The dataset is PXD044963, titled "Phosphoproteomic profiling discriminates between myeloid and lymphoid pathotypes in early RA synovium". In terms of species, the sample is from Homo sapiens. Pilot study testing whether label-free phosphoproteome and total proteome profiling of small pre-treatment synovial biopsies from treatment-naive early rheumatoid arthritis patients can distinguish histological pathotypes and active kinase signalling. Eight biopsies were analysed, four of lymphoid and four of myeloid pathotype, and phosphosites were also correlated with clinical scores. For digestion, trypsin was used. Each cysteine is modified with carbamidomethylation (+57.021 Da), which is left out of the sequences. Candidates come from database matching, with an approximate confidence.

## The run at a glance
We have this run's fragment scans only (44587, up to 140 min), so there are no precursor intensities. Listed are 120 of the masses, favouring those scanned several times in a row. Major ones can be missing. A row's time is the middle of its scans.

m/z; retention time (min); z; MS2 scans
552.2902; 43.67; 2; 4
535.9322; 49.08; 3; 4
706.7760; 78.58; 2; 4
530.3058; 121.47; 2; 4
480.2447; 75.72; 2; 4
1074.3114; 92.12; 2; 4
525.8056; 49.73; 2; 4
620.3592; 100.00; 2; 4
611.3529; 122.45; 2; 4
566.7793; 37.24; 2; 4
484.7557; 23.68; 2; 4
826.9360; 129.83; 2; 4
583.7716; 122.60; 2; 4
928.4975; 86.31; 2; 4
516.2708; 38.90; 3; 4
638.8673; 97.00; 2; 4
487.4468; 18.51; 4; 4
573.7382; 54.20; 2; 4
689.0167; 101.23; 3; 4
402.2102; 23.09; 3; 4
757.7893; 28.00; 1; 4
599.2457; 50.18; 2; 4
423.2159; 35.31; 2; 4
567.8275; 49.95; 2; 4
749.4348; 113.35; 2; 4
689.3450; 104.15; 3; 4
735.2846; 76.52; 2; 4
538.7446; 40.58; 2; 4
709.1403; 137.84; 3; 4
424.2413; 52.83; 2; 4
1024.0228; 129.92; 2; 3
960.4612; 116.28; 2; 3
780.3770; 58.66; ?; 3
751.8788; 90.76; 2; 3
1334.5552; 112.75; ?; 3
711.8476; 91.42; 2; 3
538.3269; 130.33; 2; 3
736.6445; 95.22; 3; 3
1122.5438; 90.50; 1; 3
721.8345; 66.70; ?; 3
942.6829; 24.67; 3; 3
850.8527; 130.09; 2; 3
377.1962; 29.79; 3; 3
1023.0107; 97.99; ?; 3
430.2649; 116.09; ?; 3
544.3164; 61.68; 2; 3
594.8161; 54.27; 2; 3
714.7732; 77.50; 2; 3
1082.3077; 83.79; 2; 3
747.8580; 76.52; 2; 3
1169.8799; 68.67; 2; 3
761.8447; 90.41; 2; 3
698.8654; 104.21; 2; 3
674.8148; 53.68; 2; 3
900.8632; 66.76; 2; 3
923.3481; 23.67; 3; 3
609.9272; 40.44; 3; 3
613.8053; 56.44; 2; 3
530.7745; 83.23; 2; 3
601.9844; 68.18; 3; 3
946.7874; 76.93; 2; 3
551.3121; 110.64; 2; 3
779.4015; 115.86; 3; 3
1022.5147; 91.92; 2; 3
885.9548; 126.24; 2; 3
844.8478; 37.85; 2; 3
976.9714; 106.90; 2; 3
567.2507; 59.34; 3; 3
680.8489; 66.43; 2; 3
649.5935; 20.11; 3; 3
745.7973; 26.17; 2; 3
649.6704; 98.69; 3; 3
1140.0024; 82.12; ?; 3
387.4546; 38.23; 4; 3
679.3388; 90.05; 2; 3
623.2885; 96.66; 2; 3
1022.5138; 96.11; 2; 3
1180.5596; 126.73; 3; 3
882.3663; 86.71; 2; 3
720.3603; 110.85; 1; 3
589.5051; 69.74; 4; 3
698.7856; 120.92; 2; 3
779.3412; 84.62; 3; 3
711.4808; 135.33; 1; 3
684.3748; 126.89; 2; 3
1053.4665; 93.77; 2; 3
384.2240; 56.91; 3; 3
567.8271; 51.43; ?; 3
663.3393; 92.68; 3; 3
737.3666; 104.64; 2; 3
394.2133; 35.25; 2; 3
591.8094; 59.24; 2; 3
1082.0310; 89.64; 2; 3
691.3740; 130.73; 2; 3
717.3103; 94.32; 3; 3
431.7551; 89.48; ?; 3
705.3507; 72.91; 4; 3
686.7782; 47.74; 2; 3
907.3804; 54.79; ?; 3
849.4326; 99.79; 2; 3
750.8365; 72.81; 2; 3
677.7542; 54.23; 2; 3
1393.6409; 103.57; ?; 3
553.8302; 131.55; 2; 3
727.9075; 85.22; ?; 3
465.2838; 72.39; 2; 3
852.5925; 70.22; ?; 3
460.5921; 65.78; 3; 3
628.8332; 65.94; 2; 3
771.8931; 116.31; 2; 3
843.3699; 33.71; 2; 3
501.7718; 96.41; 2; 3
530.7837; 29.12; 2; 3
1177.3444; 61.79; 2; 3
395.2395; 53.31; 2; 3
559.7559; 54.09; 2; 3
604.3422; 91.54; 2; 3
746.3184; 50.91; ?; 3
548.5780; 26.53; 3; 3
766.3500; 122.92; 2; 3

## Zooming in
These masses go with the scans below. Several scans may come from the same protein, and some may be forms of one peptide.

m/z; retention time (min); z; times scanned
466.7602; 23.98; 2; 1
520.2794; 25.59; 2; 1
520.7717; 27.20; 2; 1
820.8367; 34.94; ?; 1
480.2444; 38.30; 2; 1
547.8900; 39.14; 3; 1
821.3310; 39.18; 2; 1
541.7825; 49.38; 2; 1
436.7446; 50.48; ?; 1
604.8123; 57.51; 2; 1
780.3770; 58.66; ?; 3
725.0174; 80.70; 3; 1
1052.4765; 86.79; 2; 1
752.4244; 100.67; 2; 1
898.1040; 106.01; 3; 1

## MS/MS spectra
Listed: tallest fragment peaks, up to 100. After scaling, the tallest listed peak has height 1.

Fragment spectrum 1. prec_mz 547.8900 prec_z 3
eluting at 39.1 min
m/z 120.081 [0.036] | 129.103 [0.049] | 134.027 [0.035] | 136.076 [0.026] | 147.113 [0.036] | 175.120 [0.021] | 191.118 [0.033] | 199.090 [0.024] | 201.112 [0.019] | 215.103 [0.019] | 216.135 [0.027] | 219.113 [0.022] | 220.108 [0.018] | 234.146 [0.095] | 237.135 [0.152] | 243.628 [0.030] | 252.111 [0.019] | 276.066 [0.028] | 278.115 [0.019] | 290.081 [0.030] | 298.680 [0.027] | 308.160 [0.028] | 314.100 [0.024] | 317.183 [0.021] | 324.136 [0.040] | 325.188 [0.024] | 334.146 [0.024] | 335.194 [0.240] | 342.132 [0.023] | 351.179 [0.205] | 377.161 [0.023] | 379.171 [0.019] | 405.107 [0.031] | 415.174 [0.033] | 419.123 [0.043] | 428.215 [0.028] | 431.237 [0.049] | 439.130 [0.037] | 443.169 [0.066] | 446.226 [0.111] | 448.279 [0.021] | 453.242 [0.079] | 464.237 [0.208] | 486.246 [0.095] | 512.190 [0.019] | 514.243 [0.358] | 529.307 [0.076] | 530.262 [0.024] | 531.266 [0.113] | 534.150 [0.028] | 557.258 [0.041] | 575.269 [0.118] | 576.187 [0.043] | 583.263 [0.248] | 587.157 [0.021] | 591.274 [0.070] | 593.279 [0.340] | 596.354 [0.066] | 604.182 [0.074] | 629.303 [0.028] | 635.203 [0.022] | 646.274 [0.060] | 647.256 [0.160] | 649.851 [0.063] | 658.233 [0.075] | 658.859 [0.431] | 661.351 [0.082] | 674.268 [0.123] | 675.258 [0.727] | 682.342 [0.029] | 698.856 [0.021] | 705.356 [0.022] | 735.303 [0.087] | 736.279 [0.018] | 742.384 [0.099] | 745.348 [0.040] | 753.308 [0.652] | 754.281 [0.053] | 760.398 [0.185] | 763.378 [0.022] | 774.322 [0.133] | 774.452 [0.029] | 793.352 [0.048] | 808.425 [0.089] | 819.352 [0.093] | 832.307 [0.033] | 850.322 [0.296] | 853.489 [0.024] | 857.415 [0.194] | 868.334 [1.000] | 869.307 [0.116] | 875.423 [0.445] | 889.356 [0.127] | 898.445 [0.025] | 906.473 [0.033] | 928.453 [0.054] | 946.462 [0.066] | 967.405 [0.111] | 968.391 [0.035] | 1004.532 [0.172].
Best candidate: VHN(+0.98)YCVDCEETSK, 35%; anything else, 65%
Source protein: Spectrin beta chain, erythrocytic (SPTB, P11277), if the peptide is right
Ion assignments: 147.11 (y1 +K), 234.15 (y2 +S), 335.19 (y3 +T), 464.24 (y4 +E), 593.28 (y5 +E), 753.31 (y6 +C), 377.16 (y6++), 868.33 (y7 +D), 967.41 (y8 +V), 237.14 (b2 +VH), 675.26 (b5 +N(+0.98)YC), 774.32 (b6 +V), 889.36 (b7 +D), 129.10 (y1-H2O), 216.14 (y2-H2O), 317.18 (y3-H2O), 446.23 (y4-H2O), 575.27 (y5-H2O), 735.30 (y6-H2O), 736.28 (y6-NH3), 850.32 (y7-H2O), 658.23 (b5-NH3), 215.10 (VD internal), 276.07 (DC internal), 290.08 (CE internal), 405.11 (DCE internal), 419.12 (CEE internal), 439.13 (N(+0.98)YC internal), 534.15 (DCEE internal), 576.19 (HN(+0.98)YC internal), 136.08 (Imm-Y)

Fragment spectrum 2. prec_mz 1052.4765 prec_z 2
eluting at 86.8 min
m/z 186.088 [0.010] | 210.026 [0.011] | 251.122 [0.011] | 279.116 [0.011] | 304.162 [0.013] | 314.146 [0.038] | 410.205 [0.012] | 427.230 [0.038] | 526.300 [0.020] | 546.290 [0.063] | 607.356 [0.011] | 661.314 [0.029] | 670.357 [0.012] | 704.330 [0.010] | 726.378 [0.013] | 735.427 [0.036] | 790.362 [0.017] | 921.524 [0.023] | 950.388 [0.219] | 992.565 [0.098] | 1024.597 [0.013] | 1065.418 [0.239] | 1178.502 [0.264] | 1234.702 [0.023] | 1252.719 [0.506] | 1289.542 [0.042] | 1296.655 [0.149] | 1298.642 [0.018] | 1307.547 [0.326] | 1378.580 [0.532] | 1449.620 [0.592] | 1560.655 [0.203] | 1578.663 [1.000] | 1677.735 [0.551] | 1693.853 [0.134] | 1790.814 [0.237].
Best candidate: GQQLVEAAEIDCQ(+0.98)DLEER, 99%
Source protein: Spectrin beta chain, erythrocytic (SPTB, P11277)
Ion assignments: 304.16 (y2 +ER), 546.29 (y4 +LE), 661.31 (y5 +D), 790.36 (y6 +Q(+0.98)), 950.39 (y7 +C), 1065.42 (y8 +D), 1178.50 (y9 +I), 1307.55 (y10 +E), 1378.58 (y11 +A), 1449.62 (y12 +A), 1578.66 (y13 +E), 1677.74 (y14 +V), 1790.81 (y15 +L), 186.09 (b2 +GQ), 314.15 (b3 +Q), 427.23 (b4 +L), 526.30 (b5 +V), 726.38 (b7 +EA), 1289.54 (y10-H2O), 1560.66 (y13-H2O), 410.21 (b4-NH3)

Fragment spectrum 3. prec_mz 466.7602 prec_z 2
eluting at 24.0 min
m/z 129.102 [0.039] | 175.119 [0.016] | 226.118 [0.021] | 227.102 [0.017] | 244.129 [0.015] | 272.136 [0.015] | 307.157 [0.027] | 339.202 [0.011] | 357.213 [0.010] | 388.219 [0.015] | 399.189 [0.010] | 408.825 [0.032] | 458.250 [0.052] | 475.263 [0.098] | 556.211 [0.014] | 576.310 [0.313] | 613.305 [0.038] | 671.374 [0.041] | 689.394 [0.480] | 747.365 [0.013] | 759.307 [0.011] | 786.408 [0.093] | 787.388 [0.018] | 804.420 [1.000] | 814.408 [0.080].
Best candidate: KDLTSVNR, 99%
Source protein: Spectrin beta chain, erythrocytic (SPTB, P11277)
Ion assignments: 175.12 (y1 +R), 475.26 (y4 +SVN), 576.31 (y5 +T), 689.39 (y6 +L), 804.42 (y7 +D), 244.13 (b2 +KD), 357.21 (b3 +L), 272.14 (y2-NH3), 786.41 (y7-H2O), 787.39 (y7-NH3), 226.12 (b2-H2O), 227.10 (b2-NH3), 339.20 (b3-H2O), 458.25 (prec-NH3++)

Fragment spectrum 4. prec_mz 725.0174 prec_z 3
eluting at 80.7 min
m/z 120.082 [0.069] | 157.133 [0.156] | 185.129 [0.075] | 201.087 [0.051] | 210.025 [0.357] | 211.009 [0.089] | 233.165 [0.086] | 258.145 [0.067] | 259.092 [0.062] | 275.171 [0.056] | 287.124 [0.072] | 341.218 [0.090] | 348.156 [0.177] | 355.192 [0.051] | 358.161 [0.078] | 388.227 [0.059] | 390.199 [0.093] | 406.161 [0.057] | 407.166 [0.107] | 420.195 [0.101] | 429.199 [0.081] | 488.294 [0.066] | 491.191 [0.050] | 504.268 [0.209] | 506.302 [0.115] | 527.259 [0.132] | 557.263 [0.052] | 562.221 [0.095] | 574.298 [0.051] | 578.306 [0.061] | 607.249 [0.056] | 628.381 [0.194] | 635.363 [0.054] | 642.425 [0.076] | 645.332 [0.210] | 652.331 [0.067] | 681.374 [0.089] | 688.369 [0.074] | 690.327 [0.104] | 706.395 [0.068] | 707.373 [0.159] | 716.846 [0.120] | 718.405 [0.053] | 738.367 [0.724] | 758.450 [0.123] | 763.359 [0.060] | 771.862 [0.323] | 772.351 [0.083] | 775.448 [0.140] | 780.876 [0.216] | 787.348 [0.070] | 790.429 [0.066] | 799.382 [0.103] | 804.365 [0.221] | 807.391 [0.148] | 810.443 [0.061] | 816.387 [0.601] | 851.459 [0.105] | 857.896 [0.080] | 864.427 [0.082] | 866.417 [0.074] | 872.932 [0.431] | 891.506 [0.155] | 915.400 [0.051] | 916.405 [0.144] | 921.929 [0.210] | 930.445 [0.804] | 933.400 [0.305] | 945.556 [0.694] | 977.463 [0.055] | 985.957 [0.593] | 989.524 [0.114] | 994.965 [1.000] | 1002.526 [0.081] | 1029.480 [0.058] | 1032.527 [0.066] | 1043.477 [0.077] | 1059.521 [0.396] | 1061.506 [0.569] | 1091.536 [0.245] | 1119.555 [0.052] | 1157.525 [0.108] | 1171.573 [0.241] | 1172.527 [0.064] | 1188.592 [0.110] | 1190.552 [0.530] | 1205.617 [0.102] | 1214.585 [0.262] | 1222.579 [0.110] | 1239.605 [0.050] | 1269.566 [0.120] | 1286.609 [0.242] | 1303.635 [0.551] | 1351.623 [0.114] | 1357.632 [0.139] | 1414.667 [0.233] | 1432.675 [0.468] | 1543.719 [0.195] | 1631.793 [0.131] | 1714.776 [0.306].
Best candidate: ALEDLAQELEKENYHDQK, 99%
Source protein: Spectrin beta chain, erythrocytic (SPTB, P11277)
Ion assignments: 275.17 (y2 +QK), 390.20 (y3 +D), 527.26 (y4 +H), 690.33 (y5 +Y), 804.37 (y6 +N), 933.40 (y7 +E), 1061.51 (y8 +K), 1190.55 (y9 +E), 1303.64 (y10 +L), 1432.68 (y11 +E), 716.85 (y11++), 780.88 (y12++ +Q), 1631.79 (y13 +A), 816.39 (y13++), 872.93 (y14++ +L), 930.45 (y15++ +D), 994.97 (y16++ +E), 185.13 (b2 +AL), 429.20 (b4 +ED), 258.15 (y2-NH3), 787.35 (y6-NH3), 915.40 (y7-H2O), 1172.53 (y9-H2O), 1286.61 (y10-NH3), 1414.67 (y11-H2O), 1543.72 (y12-NH3), 771.86 (y12-H2O++), 772.35 (y12-NH3++), 807.39 (y13-H2O++), 864.43 (y14-NH3++), 921.93 (y15-NH3++), 985.96 (y16-H2O++), 157.13 (a2), 358.16 (LED internal)

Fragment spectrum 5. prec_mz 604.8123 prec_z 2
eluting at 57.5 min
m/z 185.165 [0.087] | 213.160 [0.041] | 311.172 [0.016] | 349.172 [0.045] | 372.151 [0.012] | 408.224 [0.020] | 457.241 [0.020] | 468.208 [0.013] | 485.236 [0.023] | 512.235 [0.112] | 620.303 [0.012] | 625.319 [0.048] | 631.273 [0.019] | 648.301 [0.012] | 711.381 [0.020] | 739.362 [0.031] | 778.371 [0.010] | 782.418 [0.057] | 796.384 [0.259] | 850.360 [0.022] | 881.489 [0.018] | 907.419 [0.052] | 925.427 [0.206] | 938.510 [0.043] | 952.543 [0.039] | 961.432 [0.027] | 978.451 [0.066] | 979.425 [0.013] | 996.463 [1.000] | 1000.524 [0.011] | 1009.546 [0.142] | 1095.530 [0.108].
Best candidate: LVAEGNLYSDK, 99%
Source protein: Spectrin beta chain, erythrocytic (SPTB, P11277)
Ion assignments: 349.17 (y3 +SDK), 512.24 (y4 +Y), 625.32 (y5 +L), 739.36 (y6 +N), 796.38 (y7 +G), 925.43 (y8 +E), 996.46 (y9 +A), 1095.53 (y10 +V), 213.16 (b2 +LV), 778.37 (y7-H2O), 907.42 (y8-H2O), 978.45 (y9-H2O), 185.17 (a2), 372.15 (AEGN internal)

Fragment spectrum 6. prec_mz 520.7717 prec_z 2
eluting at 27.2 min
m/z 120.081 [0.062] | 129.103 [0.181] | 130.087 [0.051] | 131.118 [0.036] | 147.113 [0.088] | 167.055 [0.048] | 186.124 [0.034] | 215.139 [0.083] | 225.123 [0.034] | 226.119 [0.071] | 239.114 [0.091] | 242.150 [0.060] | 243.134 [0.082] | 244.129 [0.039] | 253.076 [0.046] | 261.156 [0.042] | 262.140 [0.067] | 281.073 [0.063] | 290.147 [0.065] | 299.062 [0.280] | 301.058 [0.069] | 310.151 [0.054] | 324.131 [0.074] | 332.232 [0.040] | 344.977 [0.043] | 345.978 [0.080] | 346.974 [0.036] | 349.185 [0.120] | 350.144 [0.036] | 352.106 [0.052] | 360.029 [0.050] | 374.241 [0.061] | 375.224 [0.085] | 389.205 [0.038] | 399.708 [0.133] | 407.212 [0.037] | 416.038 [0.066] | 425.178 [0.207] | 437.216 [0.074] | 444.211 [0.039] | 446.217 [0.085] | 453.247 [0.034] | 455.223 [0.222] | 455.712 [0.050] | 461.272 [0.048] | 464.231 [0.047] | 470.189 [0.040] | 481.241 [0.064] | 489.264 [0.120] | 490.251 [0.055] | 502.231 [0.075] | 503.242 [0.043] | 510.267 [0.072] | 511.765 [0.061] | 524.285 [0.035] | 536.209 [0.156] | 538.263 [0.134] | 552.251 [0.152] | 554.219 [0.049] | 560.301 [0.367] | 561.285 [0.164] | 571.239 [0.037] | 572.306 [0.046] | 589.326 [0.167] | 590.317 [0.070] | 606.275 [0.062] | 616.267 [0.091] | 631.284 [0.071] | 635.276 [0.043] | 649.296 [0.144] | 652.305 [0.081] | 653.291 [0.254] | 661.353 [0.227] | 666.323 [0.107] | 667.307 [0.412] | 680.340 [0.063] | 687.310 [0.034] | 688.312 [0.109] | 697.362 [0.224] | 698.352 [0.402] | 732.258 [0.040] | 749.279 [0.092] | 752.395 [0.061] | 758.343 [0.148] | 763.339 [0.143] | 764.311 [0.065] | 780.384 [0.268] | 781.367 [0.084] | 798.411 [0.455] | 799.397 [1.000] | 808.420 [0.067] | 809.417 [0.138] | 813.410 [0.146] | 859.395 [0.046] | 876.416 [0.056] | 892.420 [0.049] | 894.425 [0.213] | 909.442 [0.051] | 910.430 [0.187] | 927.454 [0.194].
Best candidate: LQ(+0.98)THADLNK, 99%
Source protein: Spectrin beta chain, erythrocytic (SPTB, P11277)
Ion assignments: 147.11 (y1 +K), 261.16 (y2 +N), 374.24 (y3 +L), 489.26 (y4 +D), 560.30 (y5 +A), 697.36 (y6 +H), 349.19 (y6++), 798.41 (y7 +T), 399.71 (y7++), 927.45 (y8 +Q(+0.98)), 464.23 (y8++), 243.13 (b2 +LQ(+0.98)), 481.24 (b4 +TH), 667.31 (b6 +AD), 780.38 (b7 +L), 894.43 (b8 +N), 129.10 (y1-H2O), 130.09 (y1-NH3), 244.13 (y2-NH3), 680.34 (y6-NH3), 909.44 (y8-H2O), 910.43 (y8-NH3), 455.22 (y8-H2O++), 455.71 (y8-NH3++), 225.12 (b2-H2O), 649.30 (b6-H2O), 876.42 (b8-H2O), 215.14 (a2), 453.25 (a4), 752.40 (a7), 511.77 (prec-H2O++), 310.15 (THA internal), 324.13 (HAD internal), 425.18 (THAD internal), 437.22 (HADL internal)

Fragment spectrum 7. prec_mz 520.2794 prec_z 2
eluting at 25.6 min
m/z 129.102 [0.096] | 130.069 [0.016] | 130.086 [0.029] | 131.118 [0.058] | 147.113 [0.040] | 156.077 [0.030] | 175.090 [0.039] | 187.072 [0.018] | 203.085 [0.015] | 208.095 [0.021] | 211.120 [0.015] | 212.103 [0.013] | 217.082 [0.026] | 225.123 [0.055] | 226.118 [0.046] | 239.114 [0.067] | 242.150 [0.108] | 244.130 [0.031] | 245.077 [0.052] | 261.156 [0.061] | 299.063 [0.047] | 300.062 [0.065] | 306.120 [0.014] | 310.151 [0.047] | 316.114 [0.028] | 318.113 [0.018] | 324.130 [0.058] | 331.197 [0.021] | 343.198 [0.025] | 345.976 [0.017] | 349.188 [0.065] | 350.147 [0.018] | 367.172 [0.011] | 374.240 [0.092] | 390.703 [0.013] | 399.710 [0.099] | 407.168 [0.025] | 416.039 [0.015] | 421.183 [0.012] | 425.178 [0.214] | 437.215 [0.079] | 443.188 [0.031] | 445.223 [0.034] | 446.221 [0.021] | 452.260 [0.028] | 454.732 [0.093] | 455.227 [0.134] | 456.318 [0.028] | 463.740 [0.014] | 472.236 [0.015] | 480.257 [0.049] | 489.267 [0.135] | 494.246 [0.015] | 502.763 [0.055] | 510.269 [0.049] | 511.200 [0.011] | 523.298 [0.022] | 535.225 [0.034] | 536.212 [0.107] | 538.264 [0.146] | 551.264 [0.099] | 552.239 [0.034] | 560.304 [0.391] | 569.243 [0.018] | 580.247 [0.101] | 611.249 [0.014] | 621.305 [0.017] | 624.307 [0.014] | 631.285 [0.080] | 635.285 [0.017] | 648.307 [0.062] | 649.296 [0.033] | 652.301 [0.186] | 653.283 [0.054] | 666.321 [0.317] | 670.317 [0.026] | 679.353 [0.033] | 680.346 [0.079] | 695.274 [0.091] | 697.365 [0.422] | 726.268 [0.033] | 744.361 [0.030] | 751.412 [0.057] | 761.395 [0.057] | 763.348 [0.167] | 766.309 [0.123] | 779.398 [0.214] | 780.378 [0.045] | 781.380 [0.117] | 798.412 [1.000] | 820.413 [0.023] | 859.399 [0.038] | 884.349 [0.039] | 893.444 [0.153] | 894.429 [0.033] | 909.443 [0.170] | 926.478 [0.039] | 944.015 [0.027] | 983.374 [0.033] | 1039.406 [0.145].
Compared with scan 6, this peptide measures about 0.98 Da lighter. Recurring here: that scan's y2, y3, y4, y5, y6, y6++, y7 and y7++. Moved by the same mass: that scan's b2 to 242.15, b4 to 480.26, b6 to 666.32, b7 to 779.40, b8 to 893.44.
Best candidate: LQTHADLNK, 99%
Source protein: Spectrin beta chain, erythrocytic (SPTB, P11277)
Ion assignments: 147.11 (y1 +K), 261.16 (y2 +N), 374.24 (y3 +L), 489.27 (y4 +D), 560.30 (y5 +A), 697.37 (y6 +H), 349.19 (y6++), 798.41 (y7 +T), 399.71 (y7++), 926.48 (y8 +Q), 463.74 (y8++), 242.15 (b2 +LQ), 343.20 (b3 +T), 480.26 (b4 +H), 666.32 (b6 +AD), 779.40 (b7 +L), 893.44 (b8 +N), 129.10 (y1-H2O), 130.09 (y1-NH3), 244.13 (y2-NH3), 472.24 (y4-NH3), 679.35 (y6-H2O), 781.38 (y7-NH3), 390.70 (y7-H2O++), 909.44 (y8-NH3), 454.73 (y8-H2O++), 455.23 (y8-NH3++), 225.12 (b2-NH3), 648.31 (b6-H2O), 649.30 (b6-NH3), 761.40 (b7-H2O), 452.26 (a4), 751.41 (a7), 187.07 (AD internal), 211.12 (TH-CO internal), 239.11 (TH internal), 310.15 (THA internal), 324.13 (HAD internal), 367.17 (QTH internal), 425.18 (THAD internal), 437.22 (HADL internal)

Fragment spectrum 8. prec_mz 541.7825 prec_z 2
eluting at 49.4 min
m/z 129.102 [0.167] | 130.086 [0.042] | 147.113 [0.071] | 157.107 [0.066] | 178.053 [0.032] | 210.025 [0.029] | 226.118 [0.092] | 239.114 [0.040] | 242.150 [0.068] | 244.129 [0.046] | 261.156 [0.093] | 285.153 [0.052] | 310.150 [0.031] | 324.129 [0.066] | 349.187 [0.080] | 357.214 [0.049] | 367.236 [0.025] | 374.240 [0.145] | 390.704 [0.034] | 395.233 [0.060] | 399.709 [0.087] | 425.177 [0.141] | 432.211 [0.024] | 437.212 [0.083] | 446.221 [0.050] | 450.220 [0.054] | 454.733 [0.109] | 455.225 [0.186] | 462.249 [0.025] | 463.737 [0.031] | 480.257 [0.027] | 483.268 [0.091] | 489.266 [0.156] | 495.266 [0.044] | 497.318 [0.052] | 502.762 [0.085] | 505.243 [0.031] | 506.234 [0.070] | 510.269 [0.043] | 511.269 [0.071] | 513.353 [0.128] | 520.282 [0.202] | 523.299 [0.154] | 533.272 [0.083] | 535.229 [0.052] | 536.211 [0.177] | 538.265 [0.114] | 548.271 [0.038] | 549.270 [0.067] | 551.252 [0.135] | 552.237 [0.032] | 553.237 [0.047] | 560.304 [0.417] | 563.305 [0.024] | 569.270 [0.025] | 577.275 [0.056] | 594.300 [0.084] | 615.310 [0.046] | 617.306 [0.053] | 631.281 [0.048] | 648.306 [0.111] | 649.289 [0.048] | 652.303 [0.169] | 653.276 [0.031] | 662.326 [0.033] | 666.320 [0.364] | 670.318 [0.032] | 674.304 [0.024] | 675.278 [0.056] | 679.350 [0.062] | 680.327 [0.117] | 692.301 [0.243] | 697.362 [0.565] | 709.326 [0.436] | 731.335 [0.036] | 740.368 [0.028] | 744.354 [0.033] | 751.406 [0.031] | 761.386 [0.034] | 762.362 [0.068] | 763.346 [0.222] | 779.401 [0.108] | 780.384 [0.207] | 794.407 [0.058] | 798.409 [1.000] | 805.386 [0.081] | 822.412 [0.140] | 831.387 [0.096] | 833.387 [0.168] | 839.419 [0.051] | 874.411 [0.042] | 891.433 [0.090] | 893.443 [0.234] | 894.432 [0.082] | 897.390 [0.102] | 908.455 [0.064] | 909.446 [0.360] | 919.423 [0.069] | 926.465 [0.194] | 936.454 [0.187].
Against scan 7, the neutral mass is about 43.01 Da heavier. The peaks in common include that scan's y4, y5, y6, y6++, y7, y7++, y8 and y8++. Moved by the same mass: scan 7's b2 to 285.15, b6 to 709.33, b7 to 822.41, b8 to 936.45.
Best candidate: (+43.01)-LQTHADLNK, 90%
Source protein: Spectrin beta chain, erythrocytic (SPTB, P11277)
Ion assignments: 147.11 (y1 +K), 261.16 (y2 +N), 374.24 (y3 +L), 489.27 (y4 +D), 560.30 (y5 +A), 697.36 (y6 +H), 349.19 (y6++), 798.41 (y7 +T), 399.71 (y7++), 926.47 (y8 +Q), 463.74 (y8++), 285.15 (b2 +(+43.01)-LQ), 594.30 (b5 +THA), 709.33 (b6 +D), 822.41 (b7 +L), 936.45 (b8 +N), 130.09 (y1-NH3), 244.13 (y2-NH3), 357.21 (y3-NH3), 679.35 (y6-H2O), 390.70 (y7-H2O++), 908.46 (y8-H2O), 909.45 (y8-NH3), 454.73 (y8-H2O++), 455.23 (y8-NH3++), 506.23 (b4-NH3), 577.28 (b5-NH3), 692.30 (b6-NH3), 805.39 (b7-NH3), 919.42 (b8-NH3), 129.10 (a1), 533.27 (prec-NH3++), 239.11 (TH internal), 310.15 (THA internal), 324.13 (HAD internal), 425.18 (THAD internal), 437.21 (HADL internal)

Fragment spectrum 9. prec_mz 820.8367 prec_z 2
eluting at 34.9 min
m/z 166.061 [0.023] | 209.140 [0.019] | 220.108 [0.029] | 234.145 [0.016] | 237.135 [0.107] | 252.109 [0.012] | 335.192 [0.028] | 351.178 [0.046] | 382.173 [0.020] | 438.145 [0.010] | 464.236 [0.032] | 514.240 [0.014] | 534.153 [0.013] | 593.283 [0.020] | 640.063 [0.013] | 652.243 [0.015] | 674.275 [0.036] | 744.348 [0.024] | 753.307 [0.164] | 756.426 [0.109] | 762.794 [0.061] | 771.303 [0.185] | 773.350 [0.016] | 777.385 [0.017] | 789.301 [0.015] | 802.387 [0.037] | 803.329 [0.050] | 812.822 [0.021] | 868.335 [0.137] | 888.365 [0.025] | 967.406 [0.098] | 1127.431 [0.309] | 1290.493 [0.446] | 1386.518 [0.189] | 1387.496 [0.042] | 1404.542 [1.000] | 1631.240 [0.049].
Best candidate: VHNYCVDCEETSK, 99%
Source protein: Spectrin beta chain, erythrocytic (SPTB, P11277)
Ion assignments: 234.15 (y2 +SK), 335.19 (y3 +T), 464.24 (y4 +E), 593.28 (y5 +E), 753.31 (y6 +C), 868.34 (y7 +D), 967.41 (y8 +V), 1127.43 (y9 +C), 1290.49 (y10 +Y), 1404.54 (y11 +N), 771.30 (y12++ +H), 237.14 (b2 +VH), 351.18 (b3 +N), 514.24 (b4 +Y), 674.28 (b5 +C), 773.35 (b6 +V), 888.37 (b7 +D), 1386.52 (y11-H2O), 1387.50 (y11-NH3), 762.79 (y12-NH3++), 209.14 (a2), 252.11 (HN internal), 438.15 (NYC internal), 534.15 (DCEE internal)

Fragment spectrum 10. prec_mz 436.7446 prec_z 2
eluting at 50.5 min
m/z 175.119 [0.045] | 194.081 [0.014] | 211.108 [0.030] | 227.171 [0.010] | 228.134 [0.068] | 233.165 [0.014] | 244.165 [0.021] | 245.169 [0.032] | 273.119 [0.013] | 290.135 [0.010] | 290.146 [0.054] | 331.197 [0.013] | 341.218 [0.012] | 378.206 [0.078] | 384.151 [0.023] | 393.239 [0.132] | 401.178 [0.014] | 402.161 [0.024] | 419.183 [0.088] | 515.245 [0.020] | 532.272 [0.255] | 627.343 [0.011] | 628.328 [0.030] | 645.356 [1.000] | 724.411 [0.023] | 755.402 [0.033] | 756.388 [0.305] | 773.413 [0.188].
Best candidate: VQLIEDR, 99%
Source protein: Spectrin beta chain, erythrocytic (SPTB, P11277) (or a close relative)
Ion assignments: 175.12 (y1 +R), 290.15 (y2 +D), 532.27 (y4 +IE), 645.36 (y5 +L), 773.41 (y6 +Q), 228.13 (b2 +VQ), 341.22 (b3 +L), 273.12 (y2-NH3), 401.18 (y3-H2O), 402.16 (y3-NH3), 515.25 (y4-NH3), 627.34 (y5-H2O), 628.33 (y5-NH3), 755.40 (y6-H2O), 756.39 (y6-NH3), 378.21 (y6-H2O++), 211.11 (b2-NH3)

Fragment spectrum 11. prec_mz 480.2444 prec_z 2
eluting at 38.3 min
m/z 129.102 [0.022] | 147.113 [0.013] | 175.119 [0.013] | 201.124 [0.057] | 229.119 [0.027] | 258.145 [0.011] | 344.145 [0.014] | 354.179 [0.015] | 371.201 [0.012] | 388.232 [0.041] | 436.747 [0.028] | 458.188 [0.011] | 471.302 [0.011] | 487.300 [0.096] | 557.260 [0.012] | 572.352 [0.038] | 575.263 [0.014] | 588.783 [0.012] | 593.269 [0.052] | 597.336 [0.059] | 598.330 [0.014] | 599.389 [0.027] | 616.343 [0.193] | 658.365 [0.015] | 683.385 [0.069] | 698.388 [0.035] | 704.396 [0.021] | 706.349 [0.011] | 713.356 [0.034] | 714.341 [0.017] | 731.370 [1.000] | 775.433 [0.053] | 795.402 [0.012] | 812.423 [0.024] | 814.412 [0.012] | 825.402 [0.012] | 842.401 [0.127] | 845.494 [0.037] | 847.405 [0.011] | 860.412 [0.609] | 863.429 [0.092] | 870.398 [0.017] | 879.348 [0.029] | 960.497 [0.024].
Best candidate: VEDQ(+0.98)VNVR, 99%
Source protein: Spectrin beta chain, erythrocytic (SPTB, P11277)
Ion assignments: 175.12 (y1 +R), 388.23 (y3 +NV), 487.30 (y4 +V), 616.34 (y5 +Q(+0.98)), 731.37 (y6 +D), 860.41 (y7 +E), 229.12 (b2 +VE), 344.15 (b3 +D), 371.20 (y3-NH3), 713.36 (y6-H2O), 714.34 (y6-NH3), 842.40 (y7-H2O), 201.12 (a2), 458.19 (DQ(+0.98)VN internal)

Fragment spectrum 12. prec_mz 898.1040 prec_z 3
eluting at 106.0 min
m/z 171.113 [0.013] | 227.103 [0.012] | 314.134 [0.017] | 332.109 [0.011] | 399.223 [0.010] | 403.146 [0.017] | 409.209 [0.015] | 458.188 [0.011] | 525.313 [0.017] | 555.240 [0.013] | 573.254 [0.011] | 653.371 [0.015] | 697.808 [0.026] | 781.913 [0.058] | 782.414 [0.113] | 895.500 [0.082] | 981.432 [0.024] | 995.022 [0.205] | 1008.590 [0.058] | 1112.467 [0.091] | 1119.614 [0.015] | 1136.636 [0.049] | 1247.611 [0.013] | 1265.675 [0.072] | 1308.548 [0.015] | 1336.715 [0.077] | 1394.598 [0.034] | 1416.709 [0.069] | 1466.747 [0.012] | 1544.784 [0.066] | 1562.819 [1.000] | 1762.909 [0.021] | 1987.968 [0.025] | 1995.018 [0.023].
Best candidate: AVASEDMPESLPEAEQLLQ(+0.98)QHAGIK, 85%; anything else, 15%
Source protein: Spectrin beta chain, erythrocytic (SPTB, P11277)
Ion assignments: 525.31 (y5), 653.37 (y6 +Q), 782.41 (y7 +Q(+0.98)), 895.50 (y8 +L), 1008.59 (y9 +L), 1136.64 (y10 +Q), 1265.68 (y11 +E), 1336.72 (y12 +A), 1562.82 (y14 +PE), 781.91 (y14++), 1762.91 (y16 +SL), 995.02 (y18++ +PE), 171.11 (b2 +AV), 573.25 (b6), 1119.61 (y10-NH3), 1544.78 (y14-H2O), 555.24 (b6-H2O), 227.10 (PE internal), 314.13 (PES internal), 332.11 (SED internal), 403.15 (ASED internal), 458.19 (EAEQ internal)

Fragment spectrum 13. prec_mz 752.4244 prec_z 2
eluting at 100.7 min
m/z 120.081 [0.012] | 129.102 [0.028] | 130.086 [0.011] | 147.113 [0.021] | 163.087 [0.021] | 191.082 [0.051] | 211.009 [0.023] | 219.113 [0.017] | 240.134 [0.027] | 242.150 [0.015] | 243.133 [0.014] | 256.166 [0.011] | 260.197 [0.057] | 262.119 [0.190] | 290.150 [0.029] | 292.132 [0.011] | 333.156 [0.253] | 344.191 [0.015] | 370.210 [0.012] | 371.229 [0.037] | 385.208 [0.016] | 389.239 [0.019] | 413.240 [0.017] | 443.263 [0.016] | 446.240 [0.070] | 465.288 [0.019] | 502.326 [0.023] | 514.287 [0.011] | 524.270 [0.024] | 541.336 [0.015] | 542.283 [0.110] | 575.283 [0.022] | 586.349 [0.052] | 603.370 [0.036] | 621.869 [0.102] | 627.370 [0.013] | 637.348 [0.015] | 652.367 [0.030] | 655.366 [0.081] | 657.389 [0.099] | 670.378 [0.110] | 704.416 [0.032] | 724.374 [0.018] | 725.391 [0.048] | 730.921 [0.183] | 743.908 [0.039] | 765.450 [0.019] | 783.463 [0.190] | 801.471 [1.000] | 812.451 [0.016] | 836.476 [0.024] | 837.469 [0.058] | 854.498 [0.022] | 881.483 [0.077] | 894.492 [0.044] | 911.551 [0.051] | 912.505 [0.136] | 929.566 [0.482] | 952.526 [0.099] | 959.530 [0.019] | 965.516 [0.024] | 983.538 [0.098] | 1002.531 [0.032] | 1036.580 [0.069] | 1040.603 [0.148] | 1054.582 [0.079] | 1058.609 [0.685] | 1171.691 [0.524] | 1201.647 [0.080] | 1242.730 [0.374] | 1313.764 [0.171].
Best candidate: (+43.01)-FAALEKPTTLELK, 85%; anything else, 15%
Source protein: Spectrin beta chain, erythrocytic (SPTB, P11277)
Ion assignments: 147.11 (y1 +K), 260.20 (y2 +L), 389.24 (y3 +E), 502.33 (y4 +L), 603.37 (y5 +T), 704.42 (y6 +T), 801.47 (y7 +P), 929.57 (y8 +K), 465.29 (y8++), 1058.61 (y9 +E), 1171.69 (y10 +L), 586.35 (y10++), 1242.73 (y11 +A), 621.87 (y11++), 1313.76 (y12 +A), 657.39 (y12++), 191.08 (b1 +(+43.01)-F), 262.12 (b2 +A), 333.16 (b3 +A), 446.24 (b4 +L), 575.28 (b5 +E), 1002.53 (b9), 129.10 (y1-H2O), 130.09 (y1-NH3), 371.23 (y3-H2O), 783.46 (y7-H2O), 911.55 (y8-H2O), 1040.60 (y9-H2O), 163.09 (a1), 743.91 (prec-NH3++), 243.13 (LE internal), 256.17 (AAL internal), 385.21 (AALE internal), 413.24 (PTTL internal), 542.28 (PTTLE internal), 655.37 (PTTLEL internal), 120.08 (Imm-F)

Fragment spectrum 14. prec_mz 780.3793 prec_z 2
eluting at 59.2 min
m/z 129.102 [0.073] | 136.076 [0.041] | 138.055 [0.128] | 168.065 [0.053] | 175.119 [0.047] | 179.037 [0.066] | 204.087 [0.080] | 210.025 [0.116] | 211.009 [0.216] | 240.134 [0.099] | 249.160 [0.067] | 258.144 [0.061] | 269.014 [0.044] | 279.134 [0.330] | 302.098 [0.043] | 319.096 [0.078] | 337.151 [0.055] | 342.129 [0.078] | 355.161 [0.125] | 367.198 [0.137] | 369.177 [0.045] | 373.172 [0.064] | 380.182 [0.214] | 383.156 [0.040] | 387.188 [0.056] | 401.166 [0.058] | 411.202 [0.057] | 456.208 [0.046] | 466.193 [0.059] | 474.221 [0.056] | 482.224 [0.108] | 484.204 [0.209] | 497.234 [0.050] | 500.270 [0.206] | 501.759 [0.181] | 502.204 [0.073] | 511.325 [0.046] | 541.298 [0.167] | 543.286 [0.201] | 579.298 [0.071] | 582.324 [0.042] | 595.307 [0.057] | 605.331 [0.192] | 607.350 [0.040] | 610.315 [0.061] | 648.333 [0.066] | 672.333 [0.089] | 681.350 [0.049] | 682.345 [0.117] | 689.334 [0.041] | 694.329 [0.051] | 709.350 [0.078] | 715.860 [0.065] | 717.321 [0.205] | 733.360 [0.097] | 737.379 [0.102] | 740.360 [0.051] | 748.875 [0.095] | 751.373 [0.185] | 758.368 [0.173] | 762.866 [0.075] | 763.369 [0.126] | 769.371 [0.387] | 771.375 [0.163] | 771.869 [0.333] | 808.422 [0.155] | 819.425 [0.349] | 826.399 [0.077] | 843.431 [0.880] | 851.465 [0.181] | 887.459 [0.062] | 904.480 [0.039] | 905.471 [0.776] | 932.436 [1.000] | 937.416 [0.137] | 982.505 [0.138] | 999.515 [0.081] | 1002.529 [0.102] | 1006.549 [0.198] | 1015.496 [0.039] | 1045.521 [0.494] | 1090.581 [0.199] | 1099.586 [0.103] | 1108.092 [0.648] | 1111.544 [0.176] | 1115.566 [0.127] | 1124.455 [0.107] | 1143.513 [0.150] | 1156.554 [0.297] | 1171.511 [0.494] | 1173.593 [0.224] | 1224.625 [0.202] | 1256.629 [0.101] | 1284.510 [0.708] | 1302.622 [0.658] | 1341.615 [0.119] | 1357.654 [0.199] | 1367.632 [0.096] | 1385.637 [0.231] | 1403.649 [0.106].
Best candidate: EKEQIYSSLDYGK, 99%
Source protein: Spectrin beta chain, erythrocytic (SPTB, P11277)
Ion assignments: 367.20 (y3 +YGK), 482.22 (y4 +D), 595.31 (y5 +L), 682.35 (y6 +S), 769.37 (y7 +S), 932.44 (y8 +Y), 1045.52 (y9 +I), 1302.62 (y11 +EQ), 715.86 (y12++ +K), 258.14 (b2 +EK), 387.19 (b3 +E), 129.10 (y1-H2O), 1156.55 (y10-NH3), 240.13 (b2-H2O), 369.18 (b3-H2O), 497.23 (b4-H2O), 610.32 (b5-H2O), 771.38 (prec-H2O++), 771.87 (prec-NH3++), 136.08 (Imm-Y)

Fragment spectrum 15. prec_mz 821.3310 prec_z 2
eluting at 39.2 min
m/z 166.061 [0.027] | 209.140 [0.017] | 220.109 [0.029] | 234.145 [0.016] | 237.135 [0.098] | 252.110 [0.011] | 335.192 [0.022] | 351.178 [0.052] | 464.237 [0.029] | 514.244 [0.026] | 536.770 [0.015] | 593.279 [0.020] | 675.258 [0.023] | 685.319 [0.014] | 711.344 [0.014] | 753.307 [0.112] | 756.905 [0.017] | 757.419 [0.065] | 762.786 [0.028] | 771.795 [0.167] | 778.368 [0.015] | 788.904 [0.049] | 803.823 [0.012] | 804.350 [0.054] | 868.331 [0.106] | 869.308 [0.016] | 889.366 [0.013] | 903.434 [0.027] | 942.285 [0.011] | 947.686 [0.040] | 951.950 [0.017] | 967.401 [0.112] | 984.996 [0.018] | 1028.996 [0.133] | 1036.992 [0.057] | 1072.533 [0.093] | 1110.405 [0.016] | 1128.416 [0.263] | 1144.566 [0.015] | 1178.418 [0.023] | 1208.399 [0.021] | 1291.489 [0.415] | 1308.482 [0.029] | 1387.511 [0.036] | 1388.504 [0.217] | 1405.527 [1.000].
Best candidate: not identified

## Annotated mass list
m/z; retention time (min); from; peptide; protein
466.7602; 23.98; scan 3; KDLTSVNR; SPTB
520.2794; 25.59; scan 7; LQTHADLNK; SPTB
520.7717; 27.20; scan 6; LQ(+0.98)THADLNK; SPTB
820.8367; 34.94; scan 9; VHNYCVDCEETSK; SPTB
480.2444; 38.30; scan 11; VEDQ(+0.98)VNVR; SPTB
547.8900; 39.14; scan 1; VHN(+0.98)YCVDCEETSK (only a guess); SPTB, if the peptide is right
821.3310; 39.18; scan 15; not assigned; -
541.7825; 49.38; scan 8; (+43.01)-LQTHADLNK; SPTB
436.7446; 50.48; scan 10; VQLIEDR; SPTB (or a close relative)
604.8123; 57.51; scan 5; LVAEGNLYSDK; SPTB
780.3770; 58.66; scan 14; EKEQIYSSLDYGK; SPTB
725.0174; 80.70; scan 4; ALEDLAQELEKENYHDQK; SPTB
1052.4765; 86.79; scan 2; GQQLVEAAEIDCQ(+0.98)DLEER; SPTB
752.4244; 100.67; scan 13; (+43.01)-FAALEKPTTLELK; SPTB
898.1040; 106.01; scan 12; AVASEDMPESLPEAEQLLQ(+0.98)QHAGIK; SPTB

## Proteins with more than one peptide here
- Scans 2, 3, 4, 5, 6, 7, 8, 9, 10, 11, 12, 13 and 14: 11 peptides of Spectrin beta chain, erythrocytic (SPTB, P11277). These scans cover residues 480-497, 655-667, 956-968, 1083-1107, 1234-1244, 1249-1255, 1385-1393, 1409-1416, 1424-1431, 1541-1558 and 2065-2077 of its 2137 residues. 1 of the peptides could also come from a close relative. Scan 1 may belong here too.